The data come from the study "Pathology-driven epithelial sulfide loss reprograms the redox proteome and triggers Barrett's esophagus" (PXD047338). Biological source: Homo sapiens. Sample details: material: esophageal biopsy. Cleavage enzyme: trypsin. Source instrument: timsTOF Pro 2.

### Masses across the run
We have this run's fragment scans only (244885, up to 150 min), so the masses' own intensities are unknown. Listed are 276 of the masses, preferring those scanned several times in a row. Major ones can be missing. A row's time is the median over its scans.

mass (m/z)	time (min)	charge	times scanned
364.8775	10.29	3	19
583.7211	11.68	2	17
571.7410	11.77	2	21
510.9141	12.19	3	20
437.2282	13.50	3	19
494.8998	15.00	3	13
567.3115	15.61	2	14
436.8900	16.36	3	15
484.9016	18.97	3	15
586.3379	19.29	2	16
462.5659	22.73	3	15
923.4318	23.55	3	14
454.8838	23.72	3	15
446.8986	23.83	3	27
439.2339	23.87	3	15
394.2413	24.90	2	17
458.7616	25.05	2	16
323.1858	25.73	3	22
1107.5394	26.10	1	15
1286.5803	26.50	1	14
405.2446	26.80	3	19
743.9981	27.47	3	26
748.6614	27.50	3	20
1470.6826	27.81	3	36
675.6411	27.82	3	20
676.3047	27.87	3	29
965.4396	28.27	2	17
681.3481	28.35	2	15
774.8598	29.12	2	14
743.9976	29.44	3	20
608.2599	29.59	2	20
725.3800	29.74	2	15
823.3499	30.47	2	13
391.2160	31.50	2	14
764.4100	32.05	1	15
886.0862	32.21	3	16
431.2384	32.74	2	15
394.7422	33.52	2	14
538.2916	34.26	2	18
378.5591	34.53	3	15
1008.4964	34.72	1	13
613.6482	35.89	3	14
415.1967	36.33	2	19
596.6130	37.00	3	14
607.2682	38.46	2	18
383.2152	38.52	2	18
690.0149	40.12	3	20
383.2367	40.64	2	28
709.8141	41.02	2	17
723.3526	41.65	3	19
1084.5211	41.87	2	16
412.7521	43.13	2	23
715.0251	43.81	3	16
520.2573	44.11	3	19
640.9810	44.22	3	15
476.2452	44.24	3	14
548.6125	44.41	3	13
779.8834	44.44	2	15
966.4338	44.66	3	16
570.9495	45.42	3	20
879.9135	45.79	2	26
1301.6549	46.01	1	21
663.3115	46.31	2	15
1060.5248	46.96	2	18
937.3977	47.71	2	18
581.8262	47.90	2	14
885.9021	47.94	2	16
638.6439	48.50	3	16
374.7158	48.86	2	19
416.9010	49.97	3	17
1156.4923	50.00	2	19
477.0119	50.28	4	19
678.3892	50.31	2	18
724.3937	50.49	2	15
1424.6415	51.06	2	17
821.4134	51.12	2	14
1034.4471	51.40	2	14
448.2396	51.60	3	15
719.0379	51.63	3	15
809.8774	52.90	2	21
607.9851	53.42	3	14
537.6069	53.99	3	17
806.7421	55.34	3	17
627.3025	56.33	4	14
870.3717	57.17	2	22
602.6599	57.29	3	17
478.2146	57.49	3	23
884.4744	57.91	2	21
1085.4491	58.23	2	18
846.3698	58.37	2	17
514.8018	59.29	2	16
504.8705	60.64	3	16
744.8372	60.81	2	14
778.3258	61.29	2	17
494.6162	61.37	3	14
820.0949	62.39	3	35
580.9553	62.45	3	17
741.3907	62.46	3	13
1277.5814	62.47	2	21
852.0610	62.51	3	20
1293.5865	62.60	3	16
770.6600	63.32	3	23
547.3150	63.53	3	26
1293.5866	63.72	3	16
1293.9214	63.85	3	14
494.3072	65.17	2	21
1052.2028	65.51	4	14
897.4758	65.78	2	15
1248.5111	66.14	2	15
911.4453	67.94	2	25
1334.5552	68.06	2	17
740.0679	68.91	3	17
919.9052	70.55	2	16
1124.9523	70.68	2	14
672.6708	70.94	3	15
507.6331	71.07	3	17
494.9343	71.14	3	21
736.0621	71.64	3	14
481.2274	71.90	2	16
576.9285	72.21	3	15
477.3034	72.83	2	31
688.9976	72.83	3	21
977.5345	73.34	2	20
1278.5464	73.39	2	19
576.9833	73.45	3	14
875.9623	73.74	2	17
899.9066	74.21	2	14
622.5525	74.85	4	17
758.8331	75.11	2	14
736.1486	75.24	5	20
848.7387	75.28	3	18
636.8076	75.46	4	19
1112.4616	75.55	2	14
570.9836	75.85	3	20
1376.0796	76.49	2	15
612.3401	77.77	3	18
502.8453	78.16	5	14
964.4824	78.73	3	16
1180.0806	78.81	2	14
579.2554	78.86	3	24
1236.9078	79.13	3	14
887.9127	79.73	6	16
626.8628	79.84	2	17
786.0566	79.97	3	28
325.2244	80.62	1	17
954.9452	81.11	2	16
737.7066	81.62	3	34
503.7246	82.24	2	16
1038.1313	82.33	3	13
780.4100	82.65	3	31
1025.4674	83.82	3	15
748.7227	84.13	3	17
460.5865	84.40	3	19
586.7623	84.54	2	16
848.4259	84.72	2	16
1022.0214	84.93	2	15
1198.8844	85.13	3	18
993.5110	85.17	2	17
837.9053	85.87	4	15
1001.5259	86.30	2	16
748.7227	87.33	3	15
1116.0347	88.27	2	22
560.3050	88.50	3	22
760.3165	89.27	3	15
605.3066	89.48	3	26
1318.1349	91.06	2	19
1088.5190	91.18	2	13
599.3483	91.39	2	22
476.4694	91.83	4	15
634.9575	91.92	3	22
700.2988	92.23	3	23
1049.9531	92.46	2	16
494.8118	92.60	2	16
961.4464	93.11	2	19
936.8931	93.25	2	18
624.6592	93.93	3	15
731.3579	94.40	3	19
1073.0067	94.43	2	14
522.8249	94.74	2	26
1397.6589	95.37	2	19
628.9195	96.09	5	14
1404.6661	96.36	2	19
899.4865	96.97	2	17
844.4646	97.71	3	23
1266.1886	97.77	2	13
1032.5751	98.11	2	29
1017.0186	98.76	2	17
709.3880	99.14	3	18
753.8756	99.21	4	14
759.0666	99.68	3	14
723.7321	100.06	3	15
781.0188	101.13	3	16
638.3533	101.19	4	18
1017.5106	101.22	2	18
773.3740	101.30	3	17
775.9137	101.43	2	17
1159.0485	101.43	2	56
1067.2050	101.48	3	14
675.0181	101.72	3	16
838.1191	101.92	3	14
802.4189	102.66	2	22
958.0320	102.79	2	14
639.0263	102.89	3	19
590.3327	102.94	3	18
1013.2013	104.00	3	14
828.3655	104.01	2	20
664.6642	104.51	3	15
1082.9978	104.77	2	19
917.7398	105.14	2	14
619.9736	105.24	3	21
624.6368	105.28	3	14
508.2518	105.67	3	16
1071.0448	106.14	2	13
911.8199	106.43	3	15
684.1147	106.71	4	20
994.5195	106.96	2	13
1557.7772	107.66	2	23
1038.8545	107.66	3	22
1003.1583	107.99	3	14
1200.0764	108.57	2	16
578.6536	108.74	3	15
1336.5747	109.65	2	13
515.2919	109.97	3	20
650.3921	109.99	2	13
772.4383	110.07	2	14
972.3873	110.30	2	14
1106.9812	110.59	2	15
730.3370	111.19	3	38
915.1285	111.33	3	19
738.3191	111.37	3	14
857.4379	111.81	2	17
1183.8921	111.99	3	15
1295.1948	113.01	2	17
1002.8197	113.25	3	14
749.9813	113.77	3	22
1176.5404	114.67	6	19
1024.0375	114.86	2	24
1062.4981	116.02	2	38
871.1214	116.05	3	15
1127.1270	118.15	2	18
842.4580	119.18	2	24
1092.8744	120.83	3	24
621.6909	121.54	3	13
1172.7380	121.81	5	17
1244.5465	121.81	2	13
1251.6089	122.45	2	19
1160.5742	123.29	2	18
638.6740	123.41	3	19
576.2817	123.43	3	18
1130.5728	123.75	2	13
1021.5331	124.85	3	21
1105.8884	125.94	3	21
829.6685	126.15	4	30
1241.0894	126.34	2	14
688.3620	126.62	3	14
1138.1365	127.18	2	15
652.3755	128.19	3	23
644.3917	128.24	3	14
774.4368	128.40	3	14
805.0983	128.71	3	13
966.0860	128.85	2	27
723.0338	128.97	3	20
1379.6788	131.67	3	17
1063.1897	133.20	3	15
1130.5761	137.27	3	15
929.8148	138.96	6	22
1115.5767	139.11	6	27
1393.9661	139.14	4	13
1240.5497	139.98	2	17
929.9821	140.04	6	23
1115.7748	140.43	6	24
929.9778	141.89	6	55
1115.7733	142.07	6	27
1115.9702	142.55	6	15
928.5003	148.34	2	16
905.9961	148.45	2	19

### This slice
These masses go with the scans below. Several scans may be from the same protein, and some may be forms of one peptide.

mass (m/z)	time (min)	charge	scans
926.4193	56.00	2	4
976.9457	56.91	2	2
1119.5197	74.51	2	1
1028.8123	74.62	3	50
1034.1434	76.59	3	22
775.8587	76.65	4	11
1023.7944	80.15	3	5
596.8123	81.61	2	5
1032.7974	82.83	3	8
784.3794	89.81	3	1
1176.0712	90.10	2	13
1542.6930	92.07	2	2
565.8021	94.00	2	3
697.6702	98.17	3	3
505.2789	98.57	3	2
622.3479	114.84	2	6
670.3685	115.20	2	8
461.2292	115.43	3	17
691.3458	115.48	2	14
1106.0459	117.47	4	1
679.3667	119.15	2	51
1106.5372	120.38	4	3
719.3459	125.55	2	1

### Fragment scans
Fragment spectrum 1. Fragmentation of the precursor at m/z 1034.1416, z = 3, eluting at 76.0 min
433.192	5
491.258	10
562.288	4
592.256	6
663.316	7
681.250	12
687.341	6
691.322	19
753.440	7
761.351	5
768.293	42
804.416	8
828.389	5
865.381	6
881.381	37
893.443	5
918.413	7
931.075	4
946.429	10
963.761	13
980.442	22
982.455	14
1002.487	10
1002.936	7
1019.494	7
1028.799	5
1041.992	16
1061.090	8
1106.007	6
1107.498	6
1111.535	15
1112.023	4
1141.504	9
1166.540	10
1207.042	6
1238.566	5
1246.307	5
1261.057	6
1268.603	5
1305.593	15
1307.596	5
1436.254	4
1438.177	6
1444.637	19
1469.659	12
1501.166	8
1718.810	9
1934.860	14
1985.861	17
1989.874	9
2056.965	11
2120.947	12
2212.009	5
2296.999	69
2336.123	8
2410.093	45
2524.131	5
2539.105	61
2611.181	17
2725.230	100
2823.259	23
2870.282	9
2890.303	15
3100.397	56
Interpreted peaks:
681.250: y5+
768.293: y6+
881.381: y7+
980.442: y8+
1469.659: y13+
2296.999: y20+
2410.093: y21+
2539.105: y22+
1305.593: y23++
2725.230: y24+
1444.637: y25++
1501.166: y26++
491.258: b4+
562.288: b5+
691.322: b6+
804.416: b7+
1019.494: b9+
1166.540: b10+
1718.810: b15+
1934.860: b17+
2120.947: b19+
1261.057: y22-H2O++
2870.282: y25-H2O+
1002.487: b9-NH3+
1002.936: b18-NH3++
3100.397: parent+
Candidate sequences: {"VLYDAELSQM[Oxidation]QTHVSDTSVVLSM[Dioxidation]DNNR": 0.75, "none of these": 0.25}

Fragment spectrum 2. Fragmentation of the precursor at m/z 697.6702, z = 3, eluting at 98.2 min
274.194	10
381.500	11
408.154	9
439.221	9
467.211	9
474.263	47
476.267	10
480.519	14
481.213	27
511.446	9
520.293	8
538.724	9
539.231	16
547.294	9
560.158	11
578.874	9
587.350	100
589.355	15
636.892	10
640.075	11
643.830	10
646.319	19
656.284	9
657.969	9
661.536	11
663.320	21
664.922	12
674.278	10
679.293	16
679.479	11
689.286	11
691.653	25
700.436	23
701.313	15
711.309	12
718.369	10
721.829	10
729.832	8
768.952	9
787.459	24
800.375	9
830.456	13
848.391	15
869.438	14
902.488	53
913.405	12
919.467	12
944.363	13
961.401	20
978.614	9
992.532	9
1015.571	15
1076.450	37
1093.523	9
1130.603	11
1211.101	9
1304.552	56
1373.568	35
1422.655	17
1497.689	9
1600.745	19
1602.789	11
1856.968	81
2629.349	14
Interpreted peaks:
474.263: y4+
587.350: y5+
700.436: y6+
787.459: y7+
902.488: y8+
1015.571: y9+
1130.603: y10+
1856.968: y16+
961.401: b8+
481.213: b8++
1076.450: b9+
538.724: b9++
1304.552: b11+
1373.568: b12-H2O+
1600.745: b14-NH3+
800.375: b14-H2O++
Candidate sequences: {"SM[Oxidation]DNNRNLDLDSIIAEVR": 0.90}

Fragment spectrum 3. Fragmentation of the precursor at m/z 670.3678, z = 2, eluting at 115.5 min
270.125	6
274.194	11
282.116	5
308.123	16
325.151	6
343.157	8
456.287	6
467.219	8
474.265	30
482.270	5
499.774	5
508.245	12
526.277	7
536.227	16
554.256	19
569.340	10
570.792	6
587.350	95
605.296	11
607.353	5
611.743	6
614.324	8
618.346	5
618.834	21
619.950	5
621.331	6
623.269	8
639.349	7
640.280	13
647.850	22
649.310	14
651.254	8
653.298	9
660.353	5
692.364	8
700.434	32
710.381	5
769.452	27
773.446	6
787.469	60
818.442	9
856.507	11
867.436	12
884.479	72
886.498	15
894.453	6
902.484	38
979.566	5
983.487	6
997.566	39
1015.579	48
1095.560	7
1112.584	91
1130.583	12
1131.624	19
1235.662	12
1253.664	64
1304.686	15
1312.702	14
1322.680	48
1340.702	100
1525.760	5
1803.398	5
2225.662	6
Interpreted peaks: none
Candidate sequences: unassigned

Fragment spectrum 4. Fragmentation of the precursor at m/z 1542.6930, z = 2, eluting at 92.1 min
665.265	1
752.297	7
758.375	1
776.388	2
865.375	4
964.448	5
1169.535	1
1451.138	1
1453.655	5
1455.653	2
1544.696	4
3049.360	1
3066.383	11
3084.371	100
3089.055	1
Interpreted peaks:
665.265: y5+
752.297: y6+
865.375: y7+
964.448: y8+
1453.655: y13+
1455.653: b26++
Candidate sequences: {"VLYDAELSQM[Oxidation]QTHVSDTSVVLSM[Oxidation]DNNR": 0.60, "none of these": 0.40}

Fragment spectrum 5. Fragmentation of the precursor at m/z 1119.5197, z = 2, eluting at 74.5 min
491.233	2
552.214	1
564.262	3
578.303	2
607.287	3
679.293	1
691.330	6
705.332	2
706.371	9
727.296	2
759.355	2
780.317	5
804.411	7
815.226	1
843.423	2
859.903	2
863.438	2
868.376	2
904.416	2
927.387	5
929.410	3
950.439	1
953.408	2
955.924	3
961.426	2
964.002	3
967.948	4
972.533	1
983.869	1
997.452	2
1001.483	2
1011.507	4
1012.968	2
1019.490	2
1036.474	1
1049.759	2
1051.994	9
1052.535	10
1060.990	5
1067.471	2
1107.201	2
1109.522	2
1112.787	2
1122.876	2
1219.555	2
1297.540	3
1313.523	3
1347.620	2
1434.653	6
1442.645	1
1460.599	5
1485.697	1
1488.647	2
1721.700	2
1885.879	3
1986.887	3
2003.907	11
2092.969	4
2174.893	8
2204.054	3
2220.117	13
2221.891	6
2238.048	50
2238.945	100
Interpreted peaks:
607.287: y6+
706.371: y7+
843.423: y8+
1219.555: y11+
1347.620: y12+
1434.653: y13+
691.330: b6+
804.411: b7+
1019.490: b9+
859.903: b15++
967.948: b17++
1060.990: b19++
1001.483: b9-H2O+
2003.907: b18-H2O+
1051.994: b19-H2O++
2238.048: parent+
Candidate sequences: {"VLYDAELSQM[Oxidation]QTHVSDTSVV": 0.99}

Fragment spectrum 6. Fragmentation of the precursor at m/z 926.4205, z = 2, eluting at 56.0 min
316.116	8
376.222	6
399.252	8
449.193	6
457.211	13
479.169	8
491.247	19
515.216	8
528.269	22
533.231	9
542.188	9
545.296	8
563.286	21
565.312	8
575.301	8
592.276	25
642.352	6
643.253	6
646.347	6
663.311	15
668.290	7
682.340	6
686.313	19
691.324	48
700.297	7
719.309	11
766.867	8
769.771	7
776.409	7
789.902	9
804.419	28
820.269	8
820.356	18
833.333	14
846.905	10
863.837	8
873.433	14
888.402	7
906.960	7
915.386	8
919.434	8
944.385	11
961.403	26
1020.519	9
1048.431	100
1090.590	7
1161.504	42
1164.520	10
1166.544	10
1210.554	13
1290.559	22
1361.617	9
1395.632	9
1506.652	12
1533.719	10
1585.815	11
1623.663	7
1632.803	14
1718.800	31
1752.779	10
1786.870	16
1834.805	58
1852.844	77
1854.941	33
Against scan 5, the neutral mass is about 386.20 Da lighter. Shared peaks include scan 5's b6+ and b7+. Moved by the same mass: that scan's y12+ to 961.403 (y8+ here), y13+ to 1048.431 (y9+ here).
Interpreted peaks:
457.211: y4+
686.313: y6+
833.333: y7+
961.403: y8+
1048.431: y9+
1161.504: y10+
1290.559: y11+
1361.617: y12+
820.356: y14++
1752.779: y15+
376.222: b3+
491.247: b4+
691.324: b6+
804.419: b7+
1166.544: b10+
1395.632: b12+
766.867: b13++
1718.800: b15+
668.290: y6-H2O+
944.385: y8-NH3+
873.433: b8-H2O+
316.116: int DAE
Candidate sequences: {"VLYDAELSQM[Oxidation]QTHVSD": 0.99}

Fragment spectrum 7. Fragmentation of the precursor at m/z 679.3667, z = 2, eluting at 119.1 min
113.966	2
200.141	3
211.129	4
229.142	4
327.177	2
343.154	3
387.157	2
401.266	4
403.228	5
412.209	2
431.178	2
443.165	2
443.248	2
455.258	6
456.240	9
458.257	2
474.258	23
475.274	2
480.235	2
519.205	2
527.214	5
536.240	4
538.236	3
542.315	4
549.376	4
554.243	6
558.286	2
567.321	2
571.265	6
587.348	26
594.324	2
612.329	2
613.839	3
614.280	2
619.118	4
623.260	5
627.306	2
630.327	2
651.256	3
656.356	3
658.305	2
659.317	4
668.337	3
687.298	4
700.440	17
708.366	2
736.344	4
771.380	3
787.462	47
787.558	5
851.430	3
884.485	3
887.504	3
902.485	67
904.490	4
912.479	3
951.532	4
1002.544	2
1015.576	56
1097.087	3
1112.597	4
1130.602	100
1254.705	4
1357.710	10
Against scan 2, the neutral mass is about 733.27 Da lighter. Recurring here: that scan's y4+, y5+, y6+, y7+, y8+, y9+ and y10+.
Interpreted peaks:
403.228: y3+
474.258: y4+
587.348: y5+
700.440: y6+
787.462: y7+
902.485: y8+
1015.576: y9+
1130.602: y10+
343.154: b3+
456.240: b4+
571.265: b5+
658.305: b6+
771.380: b7+
884.485: b8+
1112.597: y10-H2O+
613.839: y11-NH3++
554.243: b5-NH3+
200.141: a2+
431.178: int DLDS
Candidate sequences: {"NLDLDSIIAEVR": 0.99}

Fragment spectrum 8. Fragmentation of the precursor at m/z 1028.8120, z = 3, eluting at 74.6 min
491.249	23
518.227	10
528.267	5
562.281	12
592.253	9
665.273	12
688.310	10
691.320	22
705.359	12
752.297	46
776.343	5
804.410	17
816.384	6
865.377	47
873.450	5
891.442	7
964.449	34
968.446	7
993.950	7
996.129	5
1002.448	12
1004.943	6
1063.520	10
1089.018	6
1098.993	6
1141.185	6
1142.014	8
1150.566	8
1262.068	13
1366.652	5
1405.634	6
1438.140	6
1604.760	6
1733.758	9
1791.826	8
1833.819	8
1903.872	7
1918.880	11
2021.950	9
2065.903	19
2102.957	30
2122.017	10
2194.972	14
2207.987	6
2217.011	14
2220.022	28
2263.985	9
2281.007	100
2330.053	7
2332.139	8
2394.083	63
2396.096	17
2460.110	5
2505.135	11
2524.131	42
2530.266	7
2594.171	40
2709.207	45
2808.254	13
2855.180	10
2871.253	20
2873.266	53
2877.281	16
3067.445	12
Against scan 5, the neutral mass is about 846.39 Da heavier. Shared peaks include scan 5's b6+ and b7+. Shifted by that mass: scan 5's y11+ to 2065.903 (y18+ here), y13+ to 2281.007 (y20+ here).
Interpreted peaks:
518.227: y4+
665.273: y5+
752.297: y6+
865.377: y7+
964.449: y8+
1063.520: y9+
1150.566: y10+
1918.880: y17+
2065.903: y18+
2281.007: y20+
2394.083: y21+
1262.068: y22++
2594.171: y23+
2709.207: y24+
491.249: b4+
562.281: b5+
691.320: b6+
804.410: b7+
891.442: b8+
816.384: b14++
1833.819: b16+
2220.022: b20+
2217.011: y20-CH4SO+
2263.985: y20-NH3+
2505.135: y22-H2O+
2808.254: y25-CH4SO+
1002.448: b18-H2O++
2102.957: b19-H2O+
Candidate sequences: {"VLYDAELSQM[Oxidation]QTHVSDTSVVLSM[Oxidation]DNNR": 0.99}

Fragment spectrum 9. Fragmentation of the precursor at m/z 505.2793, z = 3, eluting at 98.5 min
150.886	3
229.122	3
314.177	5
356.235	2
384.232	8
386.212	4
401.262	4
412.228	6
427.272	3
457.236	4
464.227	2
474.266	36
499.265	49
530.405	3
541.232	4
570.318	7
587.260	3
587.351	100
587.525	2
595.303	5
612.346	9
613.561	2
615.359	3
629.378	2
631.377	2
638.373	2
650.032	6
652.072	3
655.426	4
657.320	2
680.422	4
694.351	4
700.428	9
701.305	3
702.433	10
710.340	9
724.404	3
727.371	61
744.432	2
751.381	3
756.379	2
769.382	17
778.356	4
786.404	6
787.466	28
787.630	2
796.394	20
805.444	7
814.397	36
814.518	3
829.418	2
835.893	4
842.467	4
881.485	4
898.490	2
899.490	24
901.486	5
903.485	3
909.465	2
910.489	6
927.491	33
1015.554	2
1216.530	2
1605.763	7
Compared with scan 7, the neutral mass is about 156.10 Da heavier. Recurring here: that scan's y4+, y5+, y6+ and y7+. Moved by the same mass: that scan's b4+ to 612.346 (b5+ here), b5+ to 727.371 (b6+ here), b6+ to 814.397 (b7+ here), b7+ to 927.491 (b8+ here).
Interpreted peaks:
474.266: y4+
587.351: y5+
700.428: y6+
787.466: y7+
384.232: b3+
499.265: b4+
612.346: b5+
727.371: b6+
814.397: b7+
927.491: b8+
457.236: y4-NH3+
229.122: y4-NH3++
570.318: y5-NH3+
710.340: b6-NH3+
796.394: b7-H2O+
909.465: b8-H2O+
356.235: a3+
786.404: a7+
899.490: a8+
Candidate sequences: {"RNLDLDSIIAEVR": 0.99}

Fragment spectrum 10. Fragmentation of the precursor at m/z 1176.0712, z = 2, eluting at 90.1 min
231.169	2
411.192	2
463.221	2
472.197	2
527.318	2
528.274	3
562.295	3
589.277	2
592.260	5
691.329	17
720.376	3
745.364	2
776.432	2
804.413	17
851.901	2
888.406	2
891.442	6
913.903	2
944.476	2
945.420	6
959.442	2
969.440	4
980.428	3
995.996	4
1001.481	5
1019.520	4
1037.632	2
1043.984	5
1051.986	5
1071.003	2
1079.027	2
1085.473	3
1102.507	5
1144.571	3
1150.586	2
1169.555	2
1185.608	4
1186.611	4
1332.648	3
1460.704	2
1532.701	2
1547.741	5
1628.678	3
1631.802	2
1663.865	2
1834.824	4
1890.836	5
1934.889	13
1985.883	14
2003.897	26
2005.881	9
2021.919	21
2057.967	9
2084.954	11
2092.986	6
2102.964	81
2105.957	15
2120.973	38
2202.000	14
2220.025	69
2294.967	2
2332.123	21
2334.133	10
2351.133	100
Relative to scan 5, this peptide measures about 113.10 Da heavier. Shared peaks include scan 5's b6+ and b7+. Moved by the same mass: scan 5's y6+ to 720.376 (y7+ here), y11+ to 1332.648 (y12+ here), y12+ to 1460.704 (y13+ here), y13+ to 1547.741 (y14+ here).
Interpreted peaks:
231.169: y2+
720.376: y7+
1185.608: y11+
1332.648: y12+
1460.704: y13+
1547.741: y14+
562.295: b5+
691.329: b6+
804.413: b7+
891.442: b8+
1019.520: b9+
1532.701: b13+
1631.802: b14+
1934.889: b17+
2021.919: b18+
2120.973: b19+
2220.025: b20+
1001.481: b9-H2O+
959.442: b17-NH3++
2003.897: b18-H2O+
2102.964: b19-H2O+
1051.986: b19-H2O++
2202.000: b20-H2O+
2092.986: a19+
2351.133: parent+
463.221: int LYDA
1186.611: y11+ iso1
Candidate sequences: {"VLYDAELSQM[Oxidation]QTHVSDTSVVL": 0.99}

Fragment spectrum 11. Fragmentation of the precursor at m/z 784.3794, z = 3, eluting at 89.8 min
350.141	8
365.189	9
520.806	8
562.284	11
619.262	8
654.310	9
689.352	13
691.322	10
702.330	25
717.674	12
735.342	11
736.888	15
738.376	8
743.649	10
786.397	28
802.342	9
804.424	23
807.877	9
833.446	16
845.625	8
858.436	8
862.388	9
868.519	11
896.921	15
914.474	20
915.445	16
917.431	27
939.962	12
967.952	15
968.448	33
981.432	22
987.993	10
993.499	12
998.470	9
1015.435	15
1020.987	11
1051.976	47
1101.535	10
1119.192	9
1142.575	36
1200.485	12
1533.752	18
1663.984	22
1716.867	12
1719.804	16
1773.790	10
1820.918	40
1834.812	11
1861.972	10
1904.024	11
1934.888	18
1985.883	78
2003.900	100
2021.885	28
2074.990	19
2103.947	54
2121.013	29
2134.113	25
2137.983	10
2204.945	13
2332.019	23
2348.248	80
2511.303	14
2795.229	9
Interpreted peaks:
562.284: b5+
691.322: b6+
804.424: b7+
917.431: b16++
1934.888: b17+
967.952: b17++
2021.885: b18+
2121.013: b19+
786.397: b7-H2O+
807.877: b14-NH3++
2003.900: b18-H2O+
2103.947: b19-NH3+
1051.976: b19-H2O++
1101.535: b20-H2O++
968.448: b17++ iso1
Candidate sequences: {"VLYDAELSQM[Oxidation]QTHVSDTSVVL": 0.25, "none of these": 0.75}

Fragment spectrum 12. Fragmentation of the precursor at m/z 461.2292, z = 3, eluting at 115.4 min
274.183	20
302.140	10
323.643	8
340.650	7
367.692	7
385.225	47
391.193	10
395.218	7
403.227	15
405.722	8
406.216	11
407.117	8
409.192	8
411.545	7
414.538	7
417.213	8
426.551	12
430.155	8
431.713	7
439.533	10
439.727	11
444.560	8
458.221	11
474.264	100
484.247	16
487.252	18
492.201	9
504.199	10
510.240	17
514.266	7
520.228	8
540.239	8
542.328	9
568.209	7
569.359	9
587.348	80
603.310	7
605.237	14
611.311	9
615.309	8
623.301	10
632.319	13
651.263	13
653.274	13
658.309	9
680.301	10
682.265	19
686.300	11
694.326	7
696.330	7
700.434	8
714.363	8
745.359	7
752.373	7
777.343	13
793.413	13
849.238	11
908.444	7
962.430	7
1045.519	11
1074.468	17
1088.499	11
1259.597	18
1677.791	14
Interpreted peaks:
274.183: y2+
403.227: y3+
474.264: y4+
587.348: y5+
700.434: y6+
682.265: b6+
908.444: b8+
385.225: y3-H2O+
777.343: b7-H2O+
962.430: b9-NH3+
Candidate sequences: {"NLDLDSIIAEVR, carrying an aluminium ion in place of three protons (+23.958 Da) at an undetermined site": 0.40, "none of these": 0.60}

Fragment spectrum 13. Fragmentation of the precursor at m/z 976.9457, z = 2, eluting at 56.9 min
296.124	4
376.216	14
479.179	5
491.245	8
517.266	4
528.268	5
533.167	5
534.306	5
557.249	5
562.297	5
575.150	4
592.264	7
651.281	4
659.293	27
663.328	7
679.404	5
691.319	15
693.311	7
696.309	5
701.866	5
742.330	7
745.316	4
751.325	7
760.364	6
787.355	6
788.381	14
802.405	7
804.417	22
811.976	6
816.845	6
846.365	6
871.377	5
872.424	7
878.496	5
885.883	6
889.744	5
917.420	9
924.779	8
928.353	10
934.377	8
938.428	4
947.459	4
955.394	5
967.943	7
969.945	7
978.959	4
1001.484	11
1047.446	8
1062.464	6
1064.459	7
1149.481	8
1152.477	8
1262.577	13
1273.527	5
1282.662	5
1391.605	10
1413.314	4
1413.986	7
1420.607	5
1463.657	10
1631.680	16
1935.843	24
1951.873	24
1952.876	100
Relative to scan 6, this peptide measures about 101.05 Da heavier. Recurring here: scan 6's b3+, b4+, b6+ and b7+. Moved by the same mass: that scan's y6+ to 787.355 (y7+ here), y7+ to 934.377 (y8+ here), y8+ to 1062.464 (y9+ here), y9+ to 1149.481 (y10+ here), y10+ to 1262.577 (y11+ here).
Interpreted peaks:
659.293: y6+
787.355: y7+
934.377: y8+
1062.464: y9+
1149.481: y10+
1262.577: y11+
1391.605: y12+
696.309: y12++
376.216: b3+
491.245: b4+
562.297: b5+
691.319: b6+
804.417: b7+
917.420: b16++
1001.484: b9-H2O+
663.328: a6+
967.943: parent-H2O++
1952.876: parent+
479.179: int YDAE
Candidate sequences: {"VLYDAELSQM[Oxidation]QTHVSDT": 0.99}

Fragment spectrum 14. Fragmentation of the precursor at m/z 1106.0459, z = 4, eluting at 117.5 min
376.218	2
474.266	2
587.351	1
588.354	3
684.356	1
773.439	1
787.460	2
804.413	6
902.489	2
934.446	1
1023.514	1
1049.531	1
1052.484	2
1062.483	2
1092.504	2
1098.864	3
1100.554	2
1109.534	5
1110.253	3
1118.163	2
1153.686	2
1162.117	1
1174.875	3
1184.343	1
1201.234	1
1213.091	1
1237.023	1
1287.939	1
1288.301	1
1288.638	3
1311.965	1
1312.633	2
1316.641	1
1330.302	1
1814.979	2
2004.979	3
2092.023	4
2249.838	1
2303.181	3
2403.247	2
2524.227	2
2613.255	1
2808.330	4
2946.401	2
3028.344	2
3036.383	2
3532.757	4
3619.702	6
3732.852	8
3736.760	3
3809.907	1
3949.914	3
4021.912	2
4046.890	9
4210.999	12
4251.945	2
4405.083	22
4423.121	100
Interpreted peaks: none
Candidate sequences: unassigned

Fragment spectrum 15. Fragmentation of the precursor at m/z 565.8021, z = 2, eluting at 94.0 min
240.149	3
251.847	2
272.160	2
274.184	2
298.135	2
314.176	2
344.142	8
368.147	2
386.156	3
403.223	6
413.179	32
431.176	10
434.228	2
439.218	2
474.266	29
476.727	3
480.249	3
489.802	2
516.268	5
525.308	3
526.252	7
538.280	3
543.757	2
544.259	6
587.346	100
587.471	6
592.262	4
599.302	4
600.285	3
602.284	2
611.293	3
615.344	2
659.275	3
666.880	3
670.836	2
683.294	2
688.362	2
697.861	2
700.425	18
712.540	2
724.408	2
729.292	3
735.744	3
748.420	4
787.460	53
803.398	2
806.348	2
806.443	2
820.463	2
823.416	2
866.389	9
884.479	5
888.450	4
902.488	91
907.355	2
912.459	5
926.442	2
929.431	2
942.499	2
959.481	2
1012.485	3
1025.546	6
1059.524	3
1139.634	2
Relative to scan 7, this peptide measures about 227.13 Da lighter. Recurring here: scan 7's y3+, y4+, y5+, y6+, y7+ and y8+. Moved by the same mass: scan 7's b5+ to 344.142 (b3+ here), b6+ to 431.176 (b4+ here), b7+ to 544.259 (b5+ here).
Interpreted peaks:
274.184: y2+
403.223: y3+
474.266: y4+
587.346: y5+
700.425: y6+
787.460: y7+
902.488: y8+
344.142: b3+
431.176: b4+
544.259: b5+
884.479: y8-H2O+
526.252: b5-H2O+
Candidate sequences: {"DLDSIIAEVR": 0.99}

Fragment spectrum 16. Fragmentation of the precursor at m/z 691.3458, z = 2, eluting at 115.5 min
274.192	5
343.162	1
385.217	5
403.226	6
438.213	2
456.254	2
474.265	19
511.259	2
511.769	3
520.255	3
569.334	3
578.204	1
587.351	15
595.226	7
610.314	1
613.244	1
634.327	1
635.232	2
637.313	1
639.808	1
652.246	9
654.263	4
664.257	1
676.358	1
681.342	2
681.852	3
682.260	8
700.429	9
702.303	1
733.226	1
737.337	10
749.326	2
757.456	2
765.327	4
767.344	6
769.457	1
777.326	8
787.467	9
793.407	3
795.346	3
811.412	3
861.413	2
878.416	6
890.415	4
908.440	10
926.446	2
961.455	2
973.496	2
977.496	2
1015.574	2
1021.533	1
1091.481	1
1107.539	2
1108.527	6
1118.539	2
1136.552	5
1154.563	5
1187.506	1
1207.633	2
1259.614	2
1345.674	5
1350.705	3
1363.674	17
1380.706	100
Against scan 7, this peptide measures about 23.96 Da heavier. The peaks in common include scan 7's b3+, y3+, y4+, y5+, y6+ and y7+. Moved by the same mass: scan 7's b5+ to 595.226, b6+ to 682.260, b7+ to 795.346, b8+ to 908.440, y8+ to 926.446.
Interpreted peaks:
274.192: y2+
403.226: y3+
474.265: y4+
587.351: y5+
700.429: y6+
787.467: y7+
926.446: y8+
1154.563: y10+
634.327: y11++
343.162: b3+
456.254: b4+
595.226: b5+
682.260: b6+
795.346: b7+
908.440: b8+
1108.527: b10+
385.217: y3-H2O+
569.334: y5-H2O+
769.457: y7-H2O+
1021.533: y9-H2O+
511.259: y9-H2O++
1136.552: y10-H2O+
578.204: b5-NH3+
664.257: b6-H2O+
777.326: b7-H2O+
890.415: b8-H2O+
961.455: b9-H2O+
1091.481: b10-NH3+
654.263: a6+
Candidate sequences: {"NLDLDSIIAEVR + an aluminium ion in place of three protons (+23.958 Da) (site open)": 0.90}

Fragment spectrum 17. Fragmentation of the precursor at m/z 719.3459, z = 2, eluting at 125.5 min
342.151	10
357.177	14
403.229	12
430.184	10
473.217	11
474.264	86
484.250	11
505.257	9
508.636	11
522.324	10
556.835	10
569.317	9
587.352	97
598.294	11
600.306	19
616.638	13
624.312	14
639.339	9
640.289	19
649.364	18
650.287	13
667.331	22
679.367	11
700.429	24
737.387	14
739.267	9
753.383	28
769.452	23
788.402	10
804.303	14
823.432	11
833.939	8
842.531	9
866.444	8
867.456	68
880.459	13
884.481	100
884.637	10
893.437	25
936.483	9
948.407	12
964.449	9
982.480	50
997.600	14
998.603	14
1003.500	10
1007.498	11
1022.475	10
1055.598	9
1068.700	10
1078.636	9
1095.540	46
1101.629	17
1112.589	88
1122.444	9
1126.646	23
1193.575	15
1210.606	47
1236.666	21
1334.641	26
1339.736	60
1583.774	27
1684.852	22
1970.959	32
Relative to scan 7, the neutral mass is about 79.96 Da heavier. Recurring here: scan 7's y3+, y4+, y5+ and y6+. Shifted by that mass: that scan's b8+ to 964.449, y9+ to 1095.540.
Interpreted peaks:
403.229: y3+
474.264: y4+
587.352: y5+
700.429: y6+
982.480: y8+
1095.540: y9+
964.449: b8+
769.452: y7-H3PO4+
884.481: y8-H3PO4+
1112.589: y10-H3PO4+
640.289: b6-H3PO4+
753.383: b7-H3PO4+
Candidate sequences: {"NLDLDS[Phospho]IIAEVR": 0.99}

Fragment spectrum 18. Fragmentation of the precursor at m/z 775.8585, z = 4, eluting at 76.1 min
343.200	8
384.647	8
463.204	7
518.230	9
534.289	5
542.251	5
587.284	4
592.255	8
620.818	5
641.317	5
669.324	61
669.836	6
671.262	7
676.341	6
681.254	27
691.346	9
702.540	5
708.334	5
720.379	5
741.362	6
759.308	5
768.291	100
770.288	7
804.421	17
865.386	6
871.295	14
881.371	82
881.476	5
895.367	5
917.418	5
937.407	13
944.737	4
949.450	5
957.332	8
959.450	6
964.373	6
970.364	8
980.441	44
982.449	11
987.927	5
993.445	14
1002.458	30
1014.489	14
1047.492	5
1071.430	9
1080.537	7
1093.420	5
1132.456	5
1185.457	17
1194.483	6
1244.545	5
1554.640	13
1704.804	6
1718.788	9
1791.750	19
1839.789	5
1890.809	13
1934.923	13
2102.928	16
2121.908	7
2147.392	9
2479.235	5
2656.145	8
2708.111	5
Interpreted peaks:
518.230: y4+
681.254: y5+
768.291: y6+
384.647: y6++
881.371: y7+
980.441: y8+
1934.923: y17+
804.421: b7+
1718.788: b15+
917.418: b16++
959.450: y17-NH3++
1002.458: b9-NH3+
2102.928: b19-H2O+
Candidate sequences: {"VLYDAELSQM[Oxidation]QTHVSDTSVVLSM[Dioxidation]DNNR": 0.35, "none of these": 0.65}

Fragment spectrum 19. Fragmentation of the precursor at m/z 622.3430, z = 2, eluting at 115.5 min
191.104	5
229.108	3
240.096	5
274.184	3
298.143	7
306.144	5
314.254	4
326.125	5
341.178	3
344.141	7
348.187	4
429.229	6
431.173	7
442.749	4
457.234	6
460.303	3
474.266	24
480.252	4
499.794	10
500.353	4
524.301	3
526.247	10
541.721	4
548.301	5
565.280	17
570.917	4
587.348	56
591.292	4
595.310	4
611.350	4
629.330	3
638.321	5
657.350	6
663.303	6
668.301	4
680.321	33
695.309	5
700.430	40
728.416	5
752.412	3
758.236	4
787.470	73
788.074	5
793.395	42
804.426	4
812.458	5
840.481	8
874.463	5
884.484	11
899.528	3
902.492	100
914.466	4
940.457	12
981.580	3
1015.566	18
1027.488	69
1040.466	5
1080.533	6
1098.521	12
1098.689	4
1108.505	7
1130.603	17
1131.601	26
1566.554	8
Compared with scan 15, the neutral mass is about 113.08 Da heavier. The peaks in common include scan 15's y2+, y4+, y5+, y6+, y7+ and y8+. Moved by the same mass: scan 15's b3+ to 457.234 (b4+ here), b5+ to 657.350 (b6+ here).
Interpreted peaks:
274.184: y2+
474.266: y4+
587.348: y5+
700.430: y6+
787.470: y7+
902.492: y8+
1015.566: y9+
1130.603: y10+
457.234: b4+
657.350: b6+
884.484: y8-H2O+
442.749: y8-H2O++
526.247: b5-H2O+
752.412: b7-H2O+
431.173: int DLDS
Candidate sequences: {"LDLDSIIAEVR": 0.99}

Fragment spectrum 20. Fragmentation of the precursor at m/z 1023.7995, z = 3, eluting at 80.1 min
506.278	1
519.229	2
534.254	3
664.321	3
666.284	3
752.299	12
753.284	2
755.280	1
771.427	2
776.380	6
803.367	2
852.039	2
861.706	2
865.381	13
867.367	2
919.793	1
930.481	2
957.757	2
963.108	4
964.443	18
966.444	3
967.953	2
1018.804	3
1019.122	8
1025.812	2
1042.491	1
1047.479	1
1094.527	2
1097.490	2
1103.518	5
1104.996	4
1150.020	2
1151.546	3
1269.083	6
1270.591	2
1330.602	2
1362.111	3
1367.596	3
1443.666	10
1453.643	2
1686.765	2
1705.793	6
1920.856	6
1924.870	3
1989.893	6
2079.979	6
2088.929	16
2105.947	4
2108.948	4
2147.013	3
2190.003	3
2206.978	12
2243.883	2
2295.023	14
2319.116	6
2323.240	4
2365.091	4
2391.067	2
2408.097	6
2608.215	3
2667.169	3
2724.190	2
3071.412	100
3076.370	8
Interpreted peaks:
752.299: y6+
865.381: y7+
964.443: y8+
1453.643: y13+
2105.947: b19+
2667.169: b24+
1686.765: b15-NH3+
1989.893: b18-NH3+
2088.929: b19-NH3+
1094.527: b20-NH3++
Candidate sequences: {"VLYDAELSQMQ[Deamidated]THVSDTSVVLSM[Oxidation]DNNR": 0.25, "VLYDAELSQ[Deamidated]MQTHVSDTSVVLSM[Oxidation]DNNR": 0.20, "VLYDAELSQMQTHVSDTSVVLSM[Oxidation]DNNR as its M+1 isotope": 0.05, "none of these": 0.50}

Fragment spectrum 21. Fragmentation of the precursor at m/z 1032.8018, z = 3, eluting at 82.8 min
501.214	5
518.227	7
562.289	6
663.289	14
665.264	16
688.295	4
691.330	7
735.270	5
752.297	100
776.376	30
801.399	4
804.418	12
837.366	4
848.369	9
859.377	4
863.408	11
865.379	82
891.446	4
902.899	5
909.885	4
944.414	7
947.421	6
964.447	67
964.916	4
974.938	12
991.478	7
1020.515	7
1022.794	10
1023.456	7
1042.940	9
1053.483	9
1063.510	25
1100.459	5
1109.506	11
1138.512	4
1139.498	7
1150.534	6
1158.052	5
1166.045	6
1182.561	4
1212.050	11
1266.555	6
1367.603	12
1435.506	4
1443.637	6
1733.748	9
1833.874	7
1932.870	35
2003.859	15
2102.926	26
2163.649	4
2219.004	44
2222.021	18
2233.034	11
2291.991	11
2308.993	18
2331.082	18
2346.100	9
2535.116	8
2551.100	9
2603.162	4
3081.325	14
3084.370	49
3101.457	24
Interpreted peaks:
518.227: y4+
665.264: y5+
752.297: y6+
865.379: y7+
964.447: y8+
1063.510: y9+
859.377: y15++
2535.116: y22+
562.289: b5+
691.330: b6+
804.418: b7+
891.446: b8+
1150.534: b10+
501.214: y4-NH3+
688.295: y6-CH4SO+
735.270: y6-NH3+
848.369: y7-NH3+
947.421: y8-NH3+
1138.512: y20-NH3++
Candidate sequences: {"VLYDAELSQMQTHVSDT[Formyl]SVVLSM[Oxidation]DNNR": 0.15, "VLYDAELSQMQTHVS[Formyl]DTSVVLSM[Oxidation]DNNR": 0.10, "VLYDAELSQMQTHVSDTS[Formyl]VVLSM[Oxidation]DNNR": 0.10, "none of these": 0.65}
Localization is not certain.

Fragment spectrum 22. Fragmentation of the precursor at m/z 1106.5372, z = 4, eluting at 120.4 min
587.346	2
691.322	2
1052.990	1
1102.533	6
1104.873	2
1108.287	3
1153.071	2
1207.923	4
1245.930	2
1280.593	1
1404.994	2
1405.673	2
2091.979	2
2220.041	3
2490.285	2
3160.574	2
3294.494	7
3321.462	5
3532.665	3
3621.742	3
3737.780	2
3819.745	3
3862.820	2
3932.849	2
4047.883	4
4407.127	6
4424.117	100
Against scan 8, this peptide measures about 1338.71 Da heavier. Shared peaks include scan 8's b6+ and b20+. Moved by the same mass: scan 8's y23+ to 3932.849 (y35+ here), y24+ to 4047.883 (y36+ here).
Interpreted peaks:
587.346: y5+
1102.533: y19++
3532.665: y31+
3932.849: y35+
4047.883: y36+
691.322: b6+
2220.041: b20+
3819.745: b34-NH3+
Candidate sequences: {"VLYDAELSQM[Oxidation]QTHVSDTSVVLSM[Oxidation]DNNRNLDLDSIIAEVR": 0.60, "none of these": 0.40}

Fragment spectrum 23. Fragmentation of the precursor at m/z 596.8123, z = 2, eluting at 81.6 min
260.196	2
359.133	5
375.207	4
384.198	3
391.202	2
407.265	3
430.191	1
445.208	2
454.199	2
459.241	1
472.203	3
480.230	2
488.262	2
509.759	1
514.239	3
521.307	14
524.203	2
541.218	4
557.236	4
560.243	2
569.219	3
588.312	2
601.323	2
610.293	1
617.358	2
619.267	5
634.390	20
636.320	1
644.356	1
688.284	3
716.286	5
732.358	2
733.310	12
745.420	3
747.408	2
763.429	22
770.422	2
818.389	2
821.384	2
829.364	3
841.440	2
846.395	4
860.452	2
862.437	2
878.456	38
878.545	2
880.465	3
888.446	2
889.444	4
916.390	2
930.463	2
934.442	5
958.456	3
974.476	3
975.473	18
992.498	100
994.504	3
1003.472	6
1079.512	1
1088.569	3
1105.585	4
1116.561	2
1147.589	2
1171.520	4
Interpreted peaks:
260.196: y2+
407.265: y3+
521.307: y4+
634.390: y5+
763.429: y6+
878.456: y7+
992.498: y8+
1105.585: y9+
430.191: b4+
617.358: y5-NH3+
745.420: y6-H2O+
860.452: y7-H2O+
975.473: y8-NH3+
1088.569: y9-NH3+
541.218: b5-H2O+
472.203: int LNDE
Candidate sequences: {"SLNDEINFLK": 0.99}

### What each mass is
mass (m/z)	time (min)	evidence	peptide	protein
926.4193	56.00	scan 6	VLYDAELSQM[Oxidation]QTHVSD	KRT4 (or a close relative), a contaminant
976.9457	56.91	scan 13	VLYDAELSQM[Oxidation]QTHVSDT	KRT4 (or a close relative), a contaminant
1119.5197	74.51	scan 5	VLYDAELSQM[Oxidation]QTHVSDTSVV	KRT4 (or a close relative), a contaminant
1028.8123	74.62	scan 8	VLYDAELSQM[Oxidation]QTHVSDTSVVLSM[Oxidation]DNNR	KRT4 (or a close relative), a contaminant
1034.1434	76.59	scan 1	VLYDAELSQM[Oxidation]QTHVSDTSVVLSM[Dioxidation]DNNR (uncertain)	KRT4 (or a close relative), a contaminant, if the peptide is right
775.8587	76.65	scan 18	VLYDAELSQM[Oxidation]QTHVSDTSVVLSM[Dioxidation]DNNR (only a guess)	KRT4 (or a close relative), a contaminant, if the peptide is right
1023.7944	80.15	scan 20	VLYDAELSQMQ[Deamidated]THVSDTSVVLSM[Oxidation]DNNR (only a guess)	KRT4 (or a close relative), a contaminant, if the peptide is right
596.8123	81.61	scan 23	SLNDEINFLK	KRT4 (or a close relative), a contaminant
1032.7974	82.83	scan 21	VLYDAELSQMQTHVSDT[Formyl]SVVLSM[Oxidation]DNNR (only a guess)	KRT4 (or a close relative), a contaminant, if the peptide is right
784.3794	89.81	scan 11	VLYDAELSQM[Oxidation]QTHVSDTSVVL (only a guess)	KRT4 (or a close relative), a contaminant, if the peptide is right
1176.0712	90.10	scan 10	VLYDAELSQM[Oxidation]QTHVSDTSVVL	KRT4 (or a close relative), a contaminant
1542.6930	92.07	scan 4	VLYDAELSQM[Oxidation]QTHVSDTSVVLSM[Oxidation]DNNR (uncertain)	KRT4 (or a close relative), a contaminant, if the peptide is right
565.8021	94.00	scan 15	DLDSIIAEVR	KRT4 (or a close relative), a contaminant
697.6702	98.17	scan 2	SM[Oxidation]DNNRNLDLDSIIAEVR	KRT4 (or a close relative), a contaminant
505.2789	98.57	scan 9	RNLDLDSIIAEVR	KRT4 (or a close relative), a contaminant
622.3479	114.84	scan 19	LDLDSIIAEVR	KRT4 (or a close relative), a contaminant
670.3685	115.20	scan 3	unlabelled	-
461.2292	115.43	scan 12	NLDLDSIIAEVR plus an aluminium ion in place of three protons (+23.958 Da), site not determined (only a guess)	KRT4 (or a close relative), a contaminant, if the peptide is right
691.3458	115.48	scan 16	NLDLDSIIAEVR with an aluminium ion in place of three protons (+23.958 Da) (unlocalised)	KRT4 (or a close relative), a contaminant
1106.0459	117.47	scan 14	unlabelled	-
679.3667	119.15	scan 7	NLDLDSIIAEVR	KRT4 (or a close relative), a contaminant
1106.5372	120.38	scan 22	VLYDAELSQM[Oxidation]QTHVSDTSVVLSM[Oxidation]DNNRNLDLDSIIAEVR (uncertain)	KRT4 (or a close relative), a contaminant, if the peptide is right
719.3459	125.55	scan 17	NLDLDS[Phospho]IIAEVR	KRT4 (or a close relative), a contaminant

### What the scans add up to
- Scans 2, 5, 6, 7, 8, 9, 10, 13, 15, 16, 17, 19 and 23: 11 peptides of Keratin, type II cytoskeletal 4 (KRT4, P19013), a common contaminant. These scans cover residues 264-312 of its 520 residues. 5 of the peptides could also come from a close relative. Scans 1, 4, 11, 12, 18, 20, 21 and 22 may belong here too.